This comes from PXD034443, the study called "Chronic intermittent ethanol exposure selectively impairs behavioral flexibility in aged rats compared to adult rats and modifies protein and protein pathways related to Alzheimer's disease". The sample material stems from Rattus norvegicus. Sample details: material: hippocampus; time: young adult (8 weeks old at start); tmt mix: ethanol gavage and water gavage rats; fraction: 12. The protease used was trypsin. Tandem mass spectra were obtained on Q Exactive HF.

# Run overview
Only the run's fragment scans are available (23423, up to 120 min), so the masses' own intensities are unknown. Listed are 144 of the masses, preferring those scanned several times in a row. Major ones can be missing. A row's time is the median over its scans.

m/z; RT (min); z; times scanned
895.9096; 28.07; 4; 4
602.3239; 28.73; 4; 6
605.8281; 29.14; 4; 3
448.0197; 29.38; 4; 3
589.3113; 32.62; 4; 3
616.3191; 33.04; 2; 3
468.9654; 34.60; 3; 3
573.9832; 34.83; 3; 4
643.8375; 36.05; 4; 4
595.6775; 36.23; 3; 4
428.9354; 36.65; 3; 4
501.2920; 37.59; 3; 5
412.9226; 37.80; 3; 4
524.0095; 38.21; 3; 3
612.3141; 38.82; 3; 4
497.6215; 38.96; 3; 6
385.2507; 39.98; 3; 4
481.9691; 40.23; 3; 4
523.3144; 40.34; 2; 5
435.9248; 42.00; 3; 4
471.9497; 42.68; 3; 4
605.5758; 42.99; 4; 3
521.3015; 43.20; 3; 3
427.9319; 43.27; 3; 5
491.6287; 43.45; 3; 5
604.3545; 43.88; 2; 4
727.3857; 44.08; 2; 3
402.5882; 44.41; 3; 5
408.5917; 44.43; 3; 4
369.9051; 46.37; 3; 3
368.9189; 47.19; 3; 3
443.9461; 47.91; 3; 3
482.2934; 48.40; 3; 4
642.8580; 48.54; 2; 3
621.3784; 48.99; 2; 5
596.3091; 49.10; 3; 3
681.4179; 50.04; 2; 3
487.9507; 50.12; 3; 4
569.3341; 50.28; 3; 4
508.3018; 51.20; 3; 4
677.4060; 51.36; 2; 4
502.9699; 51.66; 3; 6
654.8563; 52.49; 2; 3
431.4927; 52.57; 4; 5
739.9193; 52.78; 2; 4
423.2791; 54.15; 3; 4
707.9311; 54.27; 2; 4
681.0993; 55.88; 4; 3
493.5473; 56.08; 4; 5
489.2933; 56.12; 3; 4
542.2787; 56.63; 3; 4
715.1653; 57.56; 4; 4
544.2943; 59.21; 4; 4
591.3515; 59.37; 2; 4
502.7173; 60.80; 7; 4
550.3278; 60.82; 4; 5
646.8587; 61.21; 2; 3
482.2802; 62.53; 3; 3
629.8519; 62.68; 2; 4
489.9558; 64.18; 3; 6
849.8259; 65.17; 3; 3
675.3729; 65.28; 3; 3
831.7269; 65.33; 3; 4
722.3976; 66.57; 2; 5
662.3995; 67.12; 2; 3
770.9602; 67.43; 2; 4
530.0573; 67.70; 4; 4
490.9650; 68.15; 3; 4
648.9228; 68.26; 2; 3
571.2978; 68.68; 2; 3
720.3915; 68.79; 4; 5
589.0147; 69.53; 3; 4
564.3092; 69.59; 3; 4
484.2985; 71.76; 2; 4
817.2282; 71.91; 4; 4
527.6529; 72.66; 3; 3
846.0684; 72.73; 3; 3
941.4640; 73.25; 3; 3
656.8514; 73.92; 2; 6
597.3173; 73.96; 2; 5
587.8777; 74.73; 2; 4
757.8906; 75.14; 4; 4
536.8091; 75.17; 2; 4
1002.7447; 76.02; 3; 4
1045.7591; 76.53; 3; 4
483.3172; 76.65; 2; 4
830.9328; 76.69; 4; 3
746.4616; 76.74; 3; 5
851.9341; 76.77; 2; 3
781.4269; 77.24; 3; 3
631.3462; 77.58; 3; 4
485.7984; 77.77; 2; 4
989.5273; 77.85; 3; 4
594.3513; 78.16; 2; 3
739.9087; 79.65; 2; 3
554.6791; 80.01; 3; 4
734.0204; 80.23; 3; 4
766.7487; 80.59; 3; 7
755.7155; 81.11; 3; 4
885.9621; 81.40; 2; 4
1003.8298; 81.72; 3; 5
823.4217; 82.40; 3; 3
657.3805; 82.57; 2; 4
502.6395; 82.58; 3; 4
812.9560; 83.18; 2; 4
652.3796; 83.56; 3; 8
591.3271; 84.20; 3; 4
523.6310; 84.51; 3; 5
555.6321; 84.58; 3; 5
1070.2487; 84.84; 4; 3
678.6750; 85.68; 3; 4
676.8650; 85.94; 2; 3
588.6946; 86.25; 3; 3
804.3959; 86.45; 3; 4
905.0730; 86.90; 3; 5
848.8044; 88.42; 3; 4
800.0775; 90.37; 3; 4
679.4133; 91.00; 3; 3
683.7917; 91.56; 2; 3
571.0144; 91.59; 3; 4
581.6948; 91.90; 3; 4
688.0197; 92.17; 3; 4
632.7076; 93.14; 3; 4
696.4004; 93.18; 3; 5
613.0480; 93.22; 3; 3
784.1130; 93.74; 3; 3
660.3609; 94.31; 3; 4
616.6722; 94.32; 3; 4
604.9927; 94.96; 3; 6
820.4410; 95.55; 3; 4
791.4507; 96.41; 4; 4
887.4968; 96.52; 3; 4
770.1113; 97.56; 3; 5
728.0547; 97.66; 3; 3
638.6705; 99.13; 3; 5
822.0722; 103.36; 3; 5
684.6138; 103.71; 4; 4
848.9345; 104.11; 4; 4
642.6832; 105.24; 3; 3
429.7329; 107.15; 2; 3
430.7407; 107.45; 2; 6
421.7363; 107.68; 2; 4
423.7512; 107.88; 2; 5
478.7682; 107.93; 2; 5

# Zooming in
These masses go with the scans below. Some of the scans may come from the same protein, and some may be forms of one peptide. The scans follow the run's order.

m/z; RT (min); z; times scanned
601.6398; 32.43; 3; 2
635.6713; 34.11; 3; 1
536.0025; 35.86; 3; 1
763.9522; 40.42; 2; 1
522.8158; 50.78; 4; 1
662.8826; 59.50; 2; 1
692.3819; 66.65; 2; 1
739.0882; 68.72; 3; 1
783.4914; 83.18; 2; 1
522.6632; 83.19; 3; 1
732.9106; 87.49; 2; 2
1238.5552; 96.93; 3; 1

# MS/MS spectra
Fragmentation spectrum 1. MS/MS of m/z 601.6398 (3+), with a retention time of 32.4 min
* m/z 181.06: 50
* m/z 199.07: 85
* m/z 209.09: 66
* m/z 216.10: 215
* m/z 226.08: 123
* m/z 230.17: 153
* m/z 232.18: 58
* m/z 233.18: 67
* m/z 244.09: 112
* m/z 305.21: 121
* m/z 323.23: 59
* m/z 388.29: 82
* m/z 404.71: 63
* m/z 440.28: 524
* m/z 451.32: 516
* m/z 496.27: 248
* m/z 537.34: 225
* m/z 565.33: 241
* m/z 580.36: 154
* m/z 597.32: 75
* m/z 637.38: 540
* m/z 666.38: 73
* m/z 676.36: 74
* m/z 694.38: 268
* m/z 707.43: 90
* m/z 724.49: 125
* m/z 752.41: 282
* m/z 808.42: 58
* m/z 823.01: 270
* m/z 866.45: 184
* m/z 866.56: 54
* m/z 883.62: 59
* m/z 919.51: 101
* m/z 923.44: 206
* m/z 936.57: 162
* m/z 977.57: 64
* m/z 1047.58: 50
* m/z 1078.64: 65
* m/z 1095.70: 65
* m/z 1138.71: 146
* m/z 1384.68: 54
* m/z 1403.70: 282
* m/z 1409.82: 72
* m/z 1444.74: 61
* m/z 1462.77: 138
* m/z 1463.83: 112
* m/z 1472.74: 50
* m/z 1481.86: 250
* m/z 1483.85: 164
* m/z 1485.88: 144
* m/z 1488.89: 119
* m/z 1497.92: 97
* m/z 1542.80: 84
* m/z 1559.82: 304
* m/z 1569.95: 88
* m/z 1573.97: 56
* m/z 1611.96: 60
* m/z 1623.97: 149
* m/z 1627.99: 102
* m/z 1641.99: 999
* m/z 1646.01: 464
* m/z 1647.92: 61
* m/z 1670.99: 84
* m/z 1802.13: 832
Peptide: (tmtpro)-NEPYENDGEK(tmtpro)
Confidence: near certain
Protein: Phosphatidylinositol transfer protein beta isoform (Pitpnb, P53812)
Matched peaks: 451.32 = y1, 580.36 = y2, 637.38 = y3, 752.41 = y4, 866.45 = y5, 808.42 = b4, 305.21 = intact tag

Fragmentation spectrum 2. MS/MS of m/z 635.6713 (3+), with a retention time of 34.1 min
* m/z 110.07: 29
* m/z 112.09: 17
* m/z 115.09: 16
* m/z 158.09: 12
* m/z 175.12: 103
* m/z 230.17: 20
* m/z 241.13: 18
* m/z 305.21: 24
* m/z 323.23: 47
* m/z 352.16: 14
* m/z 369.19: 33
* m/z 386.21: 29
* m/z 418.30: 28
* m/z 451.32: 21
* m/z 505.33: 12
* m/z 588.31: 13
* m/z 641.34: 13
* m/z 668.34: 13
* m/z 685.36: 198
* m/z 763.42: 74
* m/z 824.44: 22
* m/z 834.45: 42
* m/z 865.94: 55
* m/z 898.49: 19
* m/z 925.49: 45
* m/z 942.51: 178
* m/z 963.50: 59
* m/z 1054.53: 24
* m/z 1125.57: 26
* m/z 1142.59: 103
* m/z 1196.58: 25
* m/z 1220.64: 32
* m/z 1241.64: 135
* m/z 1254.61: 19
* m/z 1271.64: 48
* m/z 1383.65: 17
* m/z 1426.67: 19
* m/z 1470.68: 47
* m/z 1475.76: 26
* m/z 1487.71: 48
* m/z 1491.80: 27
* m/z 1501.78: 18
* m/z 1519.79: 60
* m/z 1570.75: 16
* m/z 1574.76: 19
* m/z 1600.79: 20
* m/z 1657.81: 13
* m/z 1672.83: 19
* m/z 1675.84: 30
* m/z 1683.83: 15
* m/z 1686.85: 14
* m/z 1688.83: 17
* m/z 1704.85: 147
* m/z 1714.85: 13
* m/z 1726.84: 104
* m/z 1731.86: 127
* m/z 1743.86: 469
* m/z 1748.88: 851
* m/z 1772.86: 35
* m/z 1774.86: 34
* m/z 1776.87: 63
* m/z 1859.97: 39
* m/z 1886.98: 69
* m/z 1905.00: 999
Peptide: (tmtpro)-LSEEAETRPTTPNR
Confidence: near certain
Protein: Serine/threonine-protein kinase 10 (Stk10, E9PTG8)
Matched peaks: 175.12 = y1, 386.21 = y3, 588.31 = y5, 685.36 = y6, 942.51 = y8, 1142.59 = y10, 1271.64 = y11, 1487.71 = y13, 418.30 = b1, 505.33 = b2, 763.42 = b4, 834.45 = b5, 963.50 = b6, 1220.64 = b8, 1519.79 = b11, 865.94 = b13 2+, 158.09 = y1-NH3, 369.19 = y3-NH3, 668.34 = y6-NH3, 824.44 = y7-NH3, 925.49 = y8-NH3, 1054.53 = y9-NH3, 1125.57 = y10-NH3, 1254.61 = y11-NH3, 1383.65 = y12-NH3, 1470.68 = y13-NH3, 1501.78 = b11-H2O, 1491.80 = a11, 1905.00 = parent, 112.09 = imm. R-NH3, 305.21 = intact tag

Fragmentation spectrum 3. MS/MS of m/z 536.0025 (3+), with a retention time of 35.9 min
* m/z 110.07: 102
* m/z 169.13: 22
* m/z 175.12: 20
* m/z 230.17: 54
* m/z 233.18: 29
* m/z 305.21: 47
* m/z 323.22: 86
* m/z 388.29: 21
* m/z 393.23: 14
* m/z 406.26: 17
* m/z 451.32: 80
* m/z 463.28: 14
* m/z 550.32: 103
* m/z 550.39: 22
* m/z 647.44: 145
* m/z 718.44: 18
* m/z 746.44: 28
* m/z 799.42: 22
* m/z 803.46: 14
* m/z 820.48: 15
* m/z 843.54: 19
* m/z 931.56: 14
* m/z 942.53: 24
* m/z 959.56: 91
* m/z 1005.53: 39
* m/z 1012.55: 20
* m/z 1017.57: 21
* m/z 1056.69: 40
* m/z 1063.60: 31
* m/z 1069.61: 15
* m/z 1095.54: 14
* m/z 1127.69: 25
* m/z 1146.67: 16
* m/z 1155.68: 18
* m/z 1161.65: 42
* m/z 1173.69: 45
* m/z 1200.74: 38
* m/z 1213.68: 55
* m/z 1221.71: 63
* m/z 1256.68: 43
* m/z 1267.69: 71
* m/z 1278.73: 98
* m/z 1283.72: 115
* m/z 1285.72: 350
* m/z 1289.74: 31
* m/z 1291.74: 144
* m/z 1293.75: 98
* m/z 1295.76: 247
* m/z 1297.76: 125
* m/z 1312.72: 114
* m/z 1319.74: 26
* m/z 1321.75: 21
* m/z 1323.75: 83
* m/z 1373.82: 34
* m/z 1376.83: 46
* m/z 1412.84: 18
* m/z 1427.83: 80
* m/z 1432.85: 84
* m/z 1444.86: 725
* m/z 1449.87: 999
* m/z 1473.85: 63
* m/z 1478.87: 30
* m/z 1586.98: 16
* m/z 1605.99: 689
Peptide: (tmtpro)-TGSPVGRPVK(tmtpro)
Confidence: very likely
Protein: Protein FAM234B (Fam234b, D3ZWJ9)
Matched peaks: 451.32 = y1, 550.39 = y2, 647.44 = y3, 1056.69 = y7, 1200.74 = y9, 406.26 = b1, 463.28 = b2, 550.32 = b3, 746.44 = b5, 803.46 = b6, 959.56 = b7, 1155.68 = b9, 843.54 = y5-NH3, 942.53 = b7-NH3, 718.44 = a5, 931.56 = a7, 1127.69 = a9, 1605.99 = parent, 305.21 = intact tag

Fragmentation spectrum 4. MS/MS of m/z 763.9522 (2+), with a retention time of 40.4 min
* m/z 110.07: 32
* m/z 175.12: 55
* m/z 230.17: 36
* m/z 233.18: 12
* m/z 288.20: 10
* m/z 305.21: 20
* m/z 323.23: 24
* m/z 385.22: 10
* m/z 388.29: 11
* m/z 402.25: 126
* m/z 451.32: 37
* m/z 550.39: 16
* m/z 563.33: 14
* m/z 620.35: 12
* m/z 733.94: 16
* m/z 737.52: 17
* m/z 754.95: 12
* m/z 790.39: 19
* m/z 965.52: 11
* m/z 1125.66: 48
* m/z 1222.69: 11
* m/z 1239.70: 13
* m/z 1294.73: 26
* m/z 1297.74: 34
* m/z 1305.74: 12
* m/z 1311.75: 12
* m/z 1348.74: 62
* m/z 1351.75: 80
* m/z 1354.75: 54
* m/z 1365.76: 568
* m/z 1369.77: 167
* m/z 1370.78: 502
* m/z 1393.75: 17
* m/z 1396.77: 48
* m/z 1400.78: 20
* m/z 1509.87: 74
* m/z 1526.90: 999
Peptide: (tmtpro)-K(tmtpro)LC(cam)DNLR
Confidence: very likely
Protein: Eukaryotic translation initiation factor 3 subunit A (Eif3a, Q1JU68)
Matched peaks: 175.12 = y1, 288.20 = y2, 402.25 = y3, 790.39 = y6, 737.52 = b1, 1125.66 = b4, 563.33 = b4 2+, 1239.70 = b5, 620.35 = b5 2+, 385.22 = y3-NH3, 754.95 = parent-H2O 2+, 1526.90 = parent, 305.21 = intact tag

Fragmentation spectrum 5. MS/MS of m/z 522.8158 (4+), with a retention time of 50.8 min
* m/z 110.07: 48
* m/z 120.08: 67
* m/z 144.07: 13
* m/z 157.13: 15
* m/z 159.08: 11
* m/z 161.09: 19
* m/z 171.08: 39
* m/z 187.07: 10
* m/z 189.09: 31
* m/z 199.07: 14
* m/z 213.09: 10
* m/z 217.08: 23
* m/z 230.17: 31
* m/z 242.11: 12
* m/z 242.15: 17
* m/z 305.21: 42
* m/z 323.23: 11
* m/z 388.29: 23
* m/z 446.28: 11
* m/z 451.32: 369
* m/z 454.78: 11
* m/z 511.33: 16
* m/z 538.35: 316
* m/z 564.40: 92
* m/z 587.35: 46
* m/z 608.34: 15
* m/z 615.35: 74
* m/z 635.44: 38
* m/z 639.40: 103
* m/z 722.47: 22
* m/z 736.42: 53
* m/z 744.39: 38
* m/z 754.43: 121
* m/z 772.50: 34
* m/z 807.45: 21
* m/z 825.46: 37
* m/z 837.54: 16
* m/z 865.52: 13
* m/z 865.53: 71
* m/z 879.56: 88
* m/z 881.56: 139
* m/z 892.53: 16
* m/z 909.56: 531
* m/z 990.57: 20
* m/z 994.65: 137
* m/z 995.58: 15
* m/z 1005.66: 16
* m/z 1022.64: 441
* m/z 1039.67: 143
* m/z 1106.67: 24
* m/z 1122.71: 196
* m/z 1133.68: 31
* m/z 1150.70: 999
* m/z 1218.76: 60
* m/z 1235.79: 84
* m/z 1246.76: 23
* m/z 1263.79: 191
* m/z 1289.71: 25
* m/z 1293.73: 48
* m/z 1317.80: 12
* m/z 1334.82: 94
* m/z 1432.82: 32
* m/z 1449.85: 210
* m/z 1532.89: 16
Peptide: (tmtpro)-RLPTHIQLADTSK(tmtpro)
Confidence: near certain
Protein: Muscular LMNA-interacting protein (Mlip, A0A096MK47)
Matched peaks: 451.32 = y1, 538.35 = y2, 639.40 = y3, 754.43 = y4, 825.46 = y5, 772.50 = b4, 909.56 = b5, 1022.64 = b6, 1150.70 = b7, 1263.79 = b8, 1334.82 = b9, 1449.85 = b10, 736.42 = y4-H2O, 807.45 = y5-H2O, 892.53 = b5-NH3, 446.28 = b5-H2O 2+, 1133.68 = b7-NH3, 1246.76 = b8-NH3, 1317.80 = b9-NH3, 1432.82 = b10-NH3, 1532.89 = b11-H2O, 881.56 = a5, 994.65 = a6, 1122.71 = a7, 1235.79 = a8, 159.08 = internal AD-CO, 161.09 = internal TS-CO, 171.08 = internal TS-H2O, 187.07 = internal AD, 189.09 = internal TS, 199.07 = internal DT-H2O, 217.08 = internal DT, 242.15 = internal IQ, 110.07 = imm. H, 305.21 = intact tag

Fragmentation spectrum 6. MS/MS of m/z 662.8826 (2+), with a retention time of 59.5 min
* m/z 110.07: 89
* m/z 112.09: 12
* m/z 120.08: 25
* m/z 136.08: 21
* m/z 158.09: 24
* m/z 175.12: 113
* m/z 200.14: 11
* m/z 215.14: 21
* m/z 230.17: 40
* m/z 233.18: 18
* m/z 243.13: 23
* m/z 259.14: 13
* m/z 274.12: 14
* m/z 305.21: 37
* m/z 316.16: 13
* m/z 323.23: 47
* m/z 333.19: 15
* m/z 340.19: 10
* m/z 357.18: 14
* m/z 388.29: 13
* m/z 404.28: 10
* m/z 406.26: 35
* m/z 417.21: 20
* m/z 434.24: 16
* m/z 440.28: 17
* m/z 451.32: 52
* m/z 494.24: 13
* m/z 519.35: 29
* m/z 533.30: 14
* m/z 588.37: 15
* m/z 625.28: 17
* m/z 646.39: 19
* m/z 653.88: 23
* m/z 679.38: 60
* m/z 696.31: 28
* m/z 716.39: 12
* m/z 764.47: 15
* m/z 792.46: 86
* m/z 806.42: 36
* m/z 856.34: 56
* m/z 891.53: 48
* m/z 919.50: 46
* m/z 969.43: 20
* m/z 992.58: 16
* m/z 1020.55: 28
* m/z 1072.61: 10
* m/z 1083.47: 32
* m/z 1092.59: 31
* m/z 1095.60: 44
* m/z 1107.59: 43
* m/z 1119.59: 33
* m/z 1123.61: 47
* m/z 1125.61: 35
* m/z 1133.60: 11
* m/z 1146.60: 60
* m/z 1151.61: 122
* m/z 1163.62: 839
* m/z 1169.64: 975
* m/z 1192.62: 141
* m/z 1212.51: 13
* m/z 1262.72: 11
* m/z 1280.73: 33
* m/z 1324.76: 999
Peptide: (tmtpro)-TIC(cam)LVTGTR
Confidence: very likely
Protein: Protein FAM234B (Fam234b, D3ZWJ9)
Matched peaks: 175.12 = y1, 333.19 = y3, 434.24 = y4, 533.30 = y5, 646.39 = y6, 806.42 = y7, 919.50 = y8, 406.26 = b1, 519.35 = b2, 679.38 = b3, 792.46 = b4, 891.53 = b5, 992.58 = b6, 158.09 = y1-NH3, 259.14 = y2-NH3, 316.16 = y3-NH3, 417.21 = y4-NH3, 764.47 = a4, 653.88 = parent-H2O 2+, 1324.76 = parent, 112.09 = imm. R-NH3, 305.21 = intact tag

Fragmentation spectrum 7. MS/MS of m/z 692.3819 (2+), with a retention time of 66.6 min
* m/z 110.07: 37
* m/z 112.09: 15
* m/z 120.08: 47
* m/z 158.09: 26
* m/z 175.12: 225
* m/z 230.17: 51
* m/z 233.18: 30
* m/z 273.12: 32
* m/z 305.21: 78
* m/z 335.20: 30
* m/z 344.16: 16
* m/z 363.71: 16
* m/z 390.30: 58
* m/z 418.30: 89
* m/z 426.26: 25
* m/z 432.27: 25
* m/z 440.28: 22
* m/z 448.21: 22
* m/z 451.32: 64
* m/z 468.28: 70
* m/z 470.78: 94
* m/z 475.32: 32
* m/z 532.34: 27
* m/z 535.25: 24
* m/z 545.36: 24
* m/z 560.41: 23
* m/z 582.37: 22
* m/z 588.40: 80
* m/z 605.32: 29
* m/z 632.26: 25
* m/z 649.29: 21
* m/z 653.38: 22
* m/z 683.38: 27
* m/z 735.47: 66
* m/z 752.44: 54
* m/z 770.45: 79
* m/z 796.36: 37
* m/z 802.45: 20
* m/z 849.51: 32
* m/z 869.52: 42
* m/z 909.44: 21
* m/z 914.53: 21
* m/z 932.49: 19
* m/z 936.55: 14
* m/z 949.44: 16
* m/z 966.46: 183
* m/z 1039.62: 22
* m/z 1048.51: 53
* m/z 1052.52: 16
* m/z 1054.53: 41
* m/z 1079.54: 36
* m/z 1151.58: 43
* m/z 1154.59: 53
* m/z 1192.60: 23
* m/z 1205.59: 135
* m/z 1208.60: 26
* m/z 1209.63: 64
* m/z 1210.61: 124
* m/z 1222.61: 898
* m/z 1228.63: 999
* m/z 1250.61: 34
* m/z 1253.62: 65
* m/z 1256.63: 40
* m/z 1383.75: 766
Peptide: (tmtpro)-IGLFNSSADR
Confidence: near certain
Protein: Glycogen [starch] synthase, muscle (Gys1, A2RRU1)
Matched peaks: 175.12 = y1, 448.21 = y4, 535.25 = y5, 649.29 = y6, 796.36 = y7, 909.44 = y8, 966.46 = y9, 418.30 = b1, 475.32 = b2, 588.40 = b3, 735.47 = b4, 849.51 = b5, 936.55 = b6, 158.09 = y1-NH3, 273.12 = y2-NH3, 344.16 = y3-NH3, 632.26 = y6-NH3, 949.44 = y9-NH3, 390.30 = a1, 560.41 = a3, 683.38 = parent-H2O 2+, 1383.75 = parent, 112.09 = imm. R-NH3, 120.08 = imm. F, 305.21 = intact tag

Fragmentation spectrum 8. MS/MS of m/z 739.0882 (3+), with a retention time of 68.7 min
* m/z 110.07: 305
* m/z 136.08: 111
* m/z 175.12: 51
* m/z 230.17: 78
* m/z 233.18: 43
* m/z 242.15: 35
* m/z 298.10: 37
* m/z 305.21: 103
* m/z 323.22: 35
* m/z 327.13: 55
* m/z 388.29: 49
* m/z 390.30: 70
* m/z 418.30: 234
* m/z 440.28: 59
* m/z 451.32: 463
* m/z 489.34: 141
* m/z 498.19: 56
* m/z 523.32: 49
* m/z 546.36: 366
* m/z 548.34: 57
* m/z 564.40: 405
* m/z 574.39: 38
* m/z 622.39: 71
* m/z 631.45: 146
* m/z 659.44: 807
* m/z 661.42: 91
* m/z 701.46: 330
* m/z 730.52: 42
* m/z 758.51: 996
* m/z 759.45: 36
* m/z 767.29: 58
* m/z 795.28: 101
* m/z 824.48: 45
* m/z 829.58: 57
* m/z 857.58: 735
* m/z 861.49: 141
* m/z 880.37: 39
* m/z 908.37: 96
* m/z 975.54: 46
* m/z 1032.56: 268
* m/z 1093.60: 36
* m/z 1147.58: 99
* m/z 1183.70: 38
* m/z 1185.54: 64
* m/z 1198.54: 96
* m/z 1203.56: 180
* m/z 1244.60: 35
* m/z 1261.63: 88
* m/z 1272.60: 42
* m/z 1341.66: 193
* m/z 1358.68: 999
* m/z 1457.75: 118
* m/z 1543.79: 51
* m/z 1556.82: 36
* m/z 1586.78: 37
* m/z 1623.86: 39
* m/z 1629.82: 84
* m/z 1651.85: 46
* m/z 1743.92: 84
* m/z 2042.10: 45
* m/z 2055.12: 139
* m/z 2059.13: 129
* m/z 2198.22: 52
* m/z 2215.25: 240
Peptide: (tmtpro)-LAGIVVPNDGNC(cam)HLK(tmtpro)
Confidence: near certain
Protein: Integrin beta (Itgb8, A0ABK0L719)
Matched peaks: 451.32 = y1, 564.40 = y2, 701.46 = y3, 861.49 = y4, 975.54 = y5, 1032.56 = y6, 1147.58 = y7, 1261.63 = y8, 1358.68 = y9, 1457.75 = y10, 1556.82 = y11, 418.30 = b1, 489.34 = b2, 546.36 = b3, 659.44 = b4, 758.51 = b5, 857.58 = b6, 1183.70 = b9, 1651.85 = b13, 1244.60 = y8-NH3, 1341.66 = y9-NH3, 390.30 = a1, 631.45 = a4, 730.52 = a5, 829.58 = a6, 1623.86 = a13, 2215.25 = parent, 242.15 = internal AGI, 298.10 = internal C(cam)H, 327.13 = internal PND, 498.19 = internal PNDGN, 110.07 = imm. H, 305.21 = intact tag

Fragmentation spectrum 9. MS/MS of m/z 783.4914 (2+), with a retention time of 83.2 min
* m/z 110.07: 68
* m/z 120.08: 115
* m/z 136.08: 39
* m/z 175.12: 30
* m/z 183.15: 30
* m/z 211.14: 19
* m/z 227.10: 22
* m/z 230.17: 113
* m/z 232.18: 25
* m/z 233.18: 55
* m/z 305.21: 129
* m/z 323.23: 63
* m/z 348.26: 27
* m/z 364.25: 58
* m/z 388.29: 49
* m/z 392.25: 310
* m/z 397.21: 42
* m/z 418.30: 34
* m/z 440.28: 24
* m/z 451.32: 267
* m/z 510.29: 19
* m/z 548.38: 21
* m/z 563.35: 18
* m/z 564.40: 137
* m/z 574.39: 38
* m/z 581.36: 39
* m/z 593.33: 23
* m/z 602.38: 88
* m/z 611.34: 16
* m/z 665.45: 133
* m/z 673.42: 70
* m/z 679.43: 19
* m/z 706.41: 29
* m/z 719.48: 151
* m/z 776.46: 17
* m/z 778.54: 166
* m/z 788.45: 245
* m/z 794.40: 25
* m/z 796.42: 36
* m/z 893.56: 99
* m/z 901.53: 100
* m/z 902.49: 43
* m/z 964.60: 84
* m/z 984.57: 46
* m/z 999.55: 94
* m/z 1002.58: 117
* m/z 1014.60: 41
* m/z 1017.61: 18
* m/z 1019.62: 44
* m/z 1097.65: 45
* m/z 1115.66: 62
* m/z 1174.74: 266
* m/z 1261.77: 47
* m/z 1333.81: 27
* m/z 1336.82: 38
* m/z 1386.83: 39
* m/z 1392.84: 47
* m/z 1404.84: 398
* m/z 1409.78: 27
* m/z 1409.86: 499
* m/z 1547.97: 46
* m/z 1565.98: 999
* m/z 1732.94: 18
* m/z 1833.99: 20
Peptide: (tmtpro)-SPLADLTLK(tmtpro)
Confidence: near certain
Protein: FGGY carbohydrate kinase domain-containing protein (Fggy, F1LSP9)
Matched peaks: 451.32 = y1, 564.40 = y2, 665.45 = y3, 778.54 = y4, 893.56 = y5, 964.60 = y6, 1174.74 = y8, 392.25 = b1, 602.38 = b3, 673.42 = b4, 788.45 = b5, 901.53 = b6, 1002.58 = b7, 1115.66 = b8, 984.57 = b7-H2O, 1097.65 = b8-H2O, 364.25 = a1, 574.39 = a3, 1565.98 = parent, 397.21 = internal PLAD, 510.29 = internal PLADL, 611.34 = internal PLADLT, 305.21 = intact tag

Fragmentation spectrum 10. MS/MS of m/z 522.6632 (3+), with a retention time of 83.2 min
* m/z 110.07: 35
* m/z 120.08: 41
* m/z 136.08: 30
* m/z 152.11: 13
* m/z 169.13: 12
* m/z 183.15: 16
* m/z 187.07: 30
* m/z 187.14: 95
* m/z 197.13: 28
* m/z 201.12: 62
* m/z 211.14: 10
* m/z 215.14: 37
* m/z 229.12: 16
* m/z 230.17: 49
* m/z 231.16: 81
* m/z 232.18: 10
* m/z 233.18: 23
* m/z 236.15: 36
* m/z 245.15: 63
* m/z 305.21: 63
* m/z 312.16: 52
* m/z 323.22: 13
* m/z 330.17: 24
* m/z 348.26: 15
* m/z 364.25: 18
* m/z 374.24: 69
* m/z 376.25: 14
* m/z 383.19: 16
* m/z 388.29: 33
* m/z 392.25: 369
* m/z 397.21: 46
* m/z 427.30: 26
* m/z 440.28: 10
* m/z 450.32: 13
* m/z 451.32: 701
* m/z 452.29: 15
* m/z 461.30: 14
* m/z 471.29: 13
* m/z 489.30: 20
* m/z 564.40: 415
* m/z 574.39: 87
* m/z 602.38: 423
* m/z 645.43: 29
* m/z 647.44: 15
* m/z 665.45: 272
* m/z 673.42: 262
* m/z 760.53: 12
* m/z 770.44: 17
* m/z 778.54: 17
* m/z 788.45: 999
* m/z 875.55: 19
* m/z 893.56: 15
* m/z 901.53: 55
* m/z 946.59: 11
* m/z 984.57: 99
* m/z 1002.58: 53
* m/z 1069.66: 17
The same neutral mass as scan 9, in a different charge state and at about the same time. Shared peaks include that scan's b5, b6, b7, y1, y2, y3, y4 and y5.
Peptide: (tmtpro)-SPLADLTLK(tmtpro)
Confidence: near certain
Protein: FGGY carbohydrate kinase domain-containing protein (Fggy, F1LSP9)
Matched peaks: 451.32 = y1, 564.40 = y2, 665.45 = y3, 778.54 = y4, 893.56 = y5, 392.25 = b1, 489.30 = b2, 602.38 = b3, 673.42 = b4, 788.45 = b5, 901.53 = b6, 1002.58 = b7, 647.44 = y3-H2O, 760.53 = y4-H2O, 875.55 = y5-H2O, 946.59 = y6-H2O, 471.29 = b2-H2O, 770.44 = b5-H2O, 984.57 = b7-H2O, 364.25 = a1, 461.30 = a2, 574.39 = a3, 645.43 = a4, 183.15 = internal PL-CO, 187.07 = internal AD, 187.14 = internal LT-CO, 197.13 = internal LT-H2O, 201.12 = internal DL-CO, 211.14 = internal PL, 215.14 = internal LT, 229.12 = internal DL, 312.16 = internal DLT-H2O, 330.17 = internal DLT, 397.21 = internal PLAD, 305.21 = intact tag

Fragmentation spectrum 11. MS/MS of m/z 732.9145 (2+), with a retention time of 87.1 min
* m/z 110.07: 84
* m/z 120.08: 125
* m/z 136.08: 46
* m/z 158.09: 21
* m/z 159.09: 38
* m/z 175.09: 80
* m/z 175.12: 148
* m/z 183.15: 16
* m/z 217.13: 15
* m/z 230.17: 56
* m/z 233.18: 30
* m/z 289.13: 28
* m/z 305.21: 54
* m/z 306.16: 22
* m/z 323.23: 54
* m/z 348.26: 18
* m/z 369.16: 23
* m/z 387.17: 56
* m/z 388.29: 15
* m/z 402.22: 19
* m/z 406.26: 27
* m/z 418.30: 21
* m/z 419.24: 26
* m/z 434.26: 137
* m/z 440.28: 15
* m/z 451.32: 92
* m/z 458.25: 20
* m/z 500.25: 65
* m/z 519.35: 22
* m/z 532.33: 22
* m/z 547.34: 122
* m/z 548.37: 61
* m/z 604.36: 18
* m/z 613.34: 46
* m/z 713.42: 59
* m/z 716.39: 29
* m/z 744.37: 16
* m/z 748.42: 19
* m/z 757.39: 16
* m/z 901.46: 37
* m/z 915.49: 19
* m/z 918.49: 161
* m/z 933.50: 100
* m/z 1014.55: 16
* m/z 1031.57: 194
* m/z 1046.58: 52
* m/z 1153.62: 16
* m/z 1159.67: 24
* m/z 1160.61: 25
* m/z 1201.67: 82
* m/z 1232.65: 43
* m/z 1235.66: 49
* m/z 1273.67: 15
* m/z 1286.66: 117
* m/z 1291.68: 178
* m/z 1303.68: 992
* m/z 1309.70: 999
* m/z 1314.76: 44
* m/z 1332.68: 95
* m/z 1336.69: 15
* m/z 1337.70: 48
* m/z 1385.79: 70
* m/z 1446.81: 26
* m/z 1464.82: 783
Peptide: (tmtpro)-ELPSW(ox)ILMR
Confidence: likely
Protein: ATP synthase F(0) complex subunit f, mitochondrial (Atp5mf, D3ZAF6), if the peptide is right
Matched peaks: 175.12 = y1, 306.16 = y2, 419.24 = y3, 532.33 = y4, 918.49 = y7, 1031.57 = y8, 434.26 = b1, 547.34 = b2, 933.50 = b5, 1046.58 = b6, 1159.67 = b7, 158.09 = y1-NH3, 289.13 = y2-NH3, 402.22 = y3-NH3, 901.46 = y7-NH3, 1014.55 = y8-NH3, 713.42 = b4-H2O, 915.49 = b5-H2O, 406.26 = a1, 519.35 = a2, 1464.82 = parent, 369.16 = internal PSW(ox)-H2O, 387.17 = internal PSW(ox), 500.25 = internal LPSW(ox), 613.34 = internal PSW(ox)IL, 744.37 = internal PSW(ox)ILM, 159.09 = imm. W, 305.21 = intact tag

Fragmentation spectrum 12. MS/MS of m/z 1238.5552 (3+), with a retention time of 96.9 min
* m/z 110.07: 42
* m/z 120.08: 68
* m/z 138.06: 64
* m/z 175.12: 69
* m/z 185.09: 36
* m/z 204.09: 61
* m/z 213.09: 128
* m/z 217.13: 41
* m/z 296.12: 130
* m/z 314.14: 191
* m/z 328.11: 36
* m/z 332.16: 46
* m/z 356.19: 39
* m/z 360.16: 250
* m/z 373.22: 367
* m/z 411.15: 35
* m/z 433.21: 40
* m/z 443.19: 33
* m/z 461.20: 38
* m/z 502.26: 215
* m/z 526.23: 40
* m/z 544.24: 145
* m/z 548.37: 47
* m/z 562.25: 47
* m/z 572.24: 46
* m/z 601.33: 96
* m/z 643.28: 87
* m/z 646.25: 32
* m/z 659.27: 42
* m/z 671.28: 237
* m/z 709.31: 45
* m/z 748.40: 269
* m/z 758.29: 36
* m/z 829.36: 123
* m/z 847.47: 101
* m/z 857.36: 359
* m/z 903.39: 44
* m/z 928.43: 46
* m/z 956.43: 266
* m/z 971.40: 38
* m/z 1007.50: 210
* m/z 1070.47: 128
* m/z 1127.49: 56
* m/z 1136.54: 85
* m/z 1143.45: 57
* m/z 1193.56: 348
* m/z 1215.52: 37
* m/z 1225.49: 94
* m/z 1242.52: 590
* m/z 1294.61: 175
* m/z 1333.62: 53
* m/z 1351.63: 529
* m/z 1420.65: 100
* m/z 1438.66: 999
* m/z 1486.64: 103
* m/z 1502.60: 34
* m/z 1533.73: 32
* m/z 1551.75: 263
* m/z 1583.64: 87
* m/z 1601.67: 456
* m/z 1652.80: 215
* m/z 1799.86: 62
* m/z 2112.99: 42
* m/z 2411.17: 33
Peptide: VGDDFHWVNGDPFDPDTFTISGTGEC(cam)VFVEPTR
Confidence: near certain
Protein: C-type lectin domain family 2 member L (Clec2l, Q0ZCA7)
Matched peaks: 175.12 = y1, 373.22 = y3, 502.26 = y4, 601.33 = y5, 748.40 = y6, 847.47 = y7, 1007.50 = y8, 1136.54 = y9, 1193.56 = y10, 1294.61 = y11, 1351.63 = y12, 1438.66 = y13, 1551.75 = y14, 1652.80 = y15, 1799.86 = y16, 2112.99 = y19, 671.28 = b6, 857.36 = b7, 956.43 = b8, 1070.47 = b9, 1127.49 = b10, 1242.52 = b11, 1486.64 = b13, 1601.67 = b14, 356.19 = y3-NH3, 1333.62 = y12-H2O, 1420.65 = y13-H2O, 1533.73 = y14-H2O, 1225.49 = b11-NH3, 643.28 = a6, 829.36 = a7, 928.43 = a8, 185.09 = internal DP-CO, 213.09 = internal DP, 296.12 = internal PDT-H2O, 314.14 = internal PDT, 328.11 = internal DPD, 360.16 = internal DPF, 461.20 = internal PDTF, 562.25 = internal PDTFT, 110.07 = imm. H, 120.08 = imm. F

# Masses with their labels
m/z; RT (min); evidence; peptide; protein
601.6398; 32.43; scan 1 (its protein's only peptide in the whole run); (tmtpro)-NEPYENDGEK(tmtpro); Pitpnb (rests on one peptide)
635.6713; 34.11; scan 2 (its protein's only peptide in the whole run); (tmtpro)-LSEEAETRPTTPNR; Stk10 (rests on one peptide)
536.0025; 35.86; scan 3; (tmtpro)-TGSPVGRPVK(tmtpro); Fam234b
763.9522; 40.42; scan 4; (tmtpro)-K(tmtpro)LC(cam)DNLR; Eif3a
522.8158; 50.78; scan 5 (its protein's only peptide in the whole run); (tmtpro)-RLPTHIQLADTSK(tmtpro); Mlip (rests on one peptide)
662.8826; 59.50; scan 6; (tmtpro)-TIC(cam)LVTGTR; Fam234b
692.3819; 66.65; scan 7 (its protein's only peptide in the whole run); (tmtpro)-IGLFNSSADR; Gys1 (rests on one peptide)
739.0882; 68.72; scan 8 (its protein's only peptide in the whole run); (tmtpro)-LAGIVVPNDGNC(cam)HLK(tmtpro); Itgb8 (rests on one peptide)
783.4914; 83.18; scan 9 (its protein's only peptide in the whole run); (tmtpro)-SPLADLTLK(tmtpro); Fggy (rests on one peptide)
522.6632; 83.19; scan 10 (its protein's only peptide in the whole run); (tmtpro)-SPLADLTLK(tmtpro); Fggy (rests on one peptide)
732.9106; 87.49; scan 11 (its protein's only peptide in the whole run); (tmtpro)-ELPSW(ox)ILMR (uncertain); Atp5mf, if the peptide is right (rests on one peptide)
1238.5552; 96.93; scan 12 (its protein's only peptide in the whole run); VGDDFHWVNGDPFDPDTFTISGTGEC(cam)VFVEPTR; Clec2l (rests on one peptide)

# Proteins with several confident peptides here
- Scans 3 and 6: 2 peptides of Protein FAM234B (Fam234b, D3ZWJ9). These scans cover residues 224-232 and 298-307 of its 624 residues.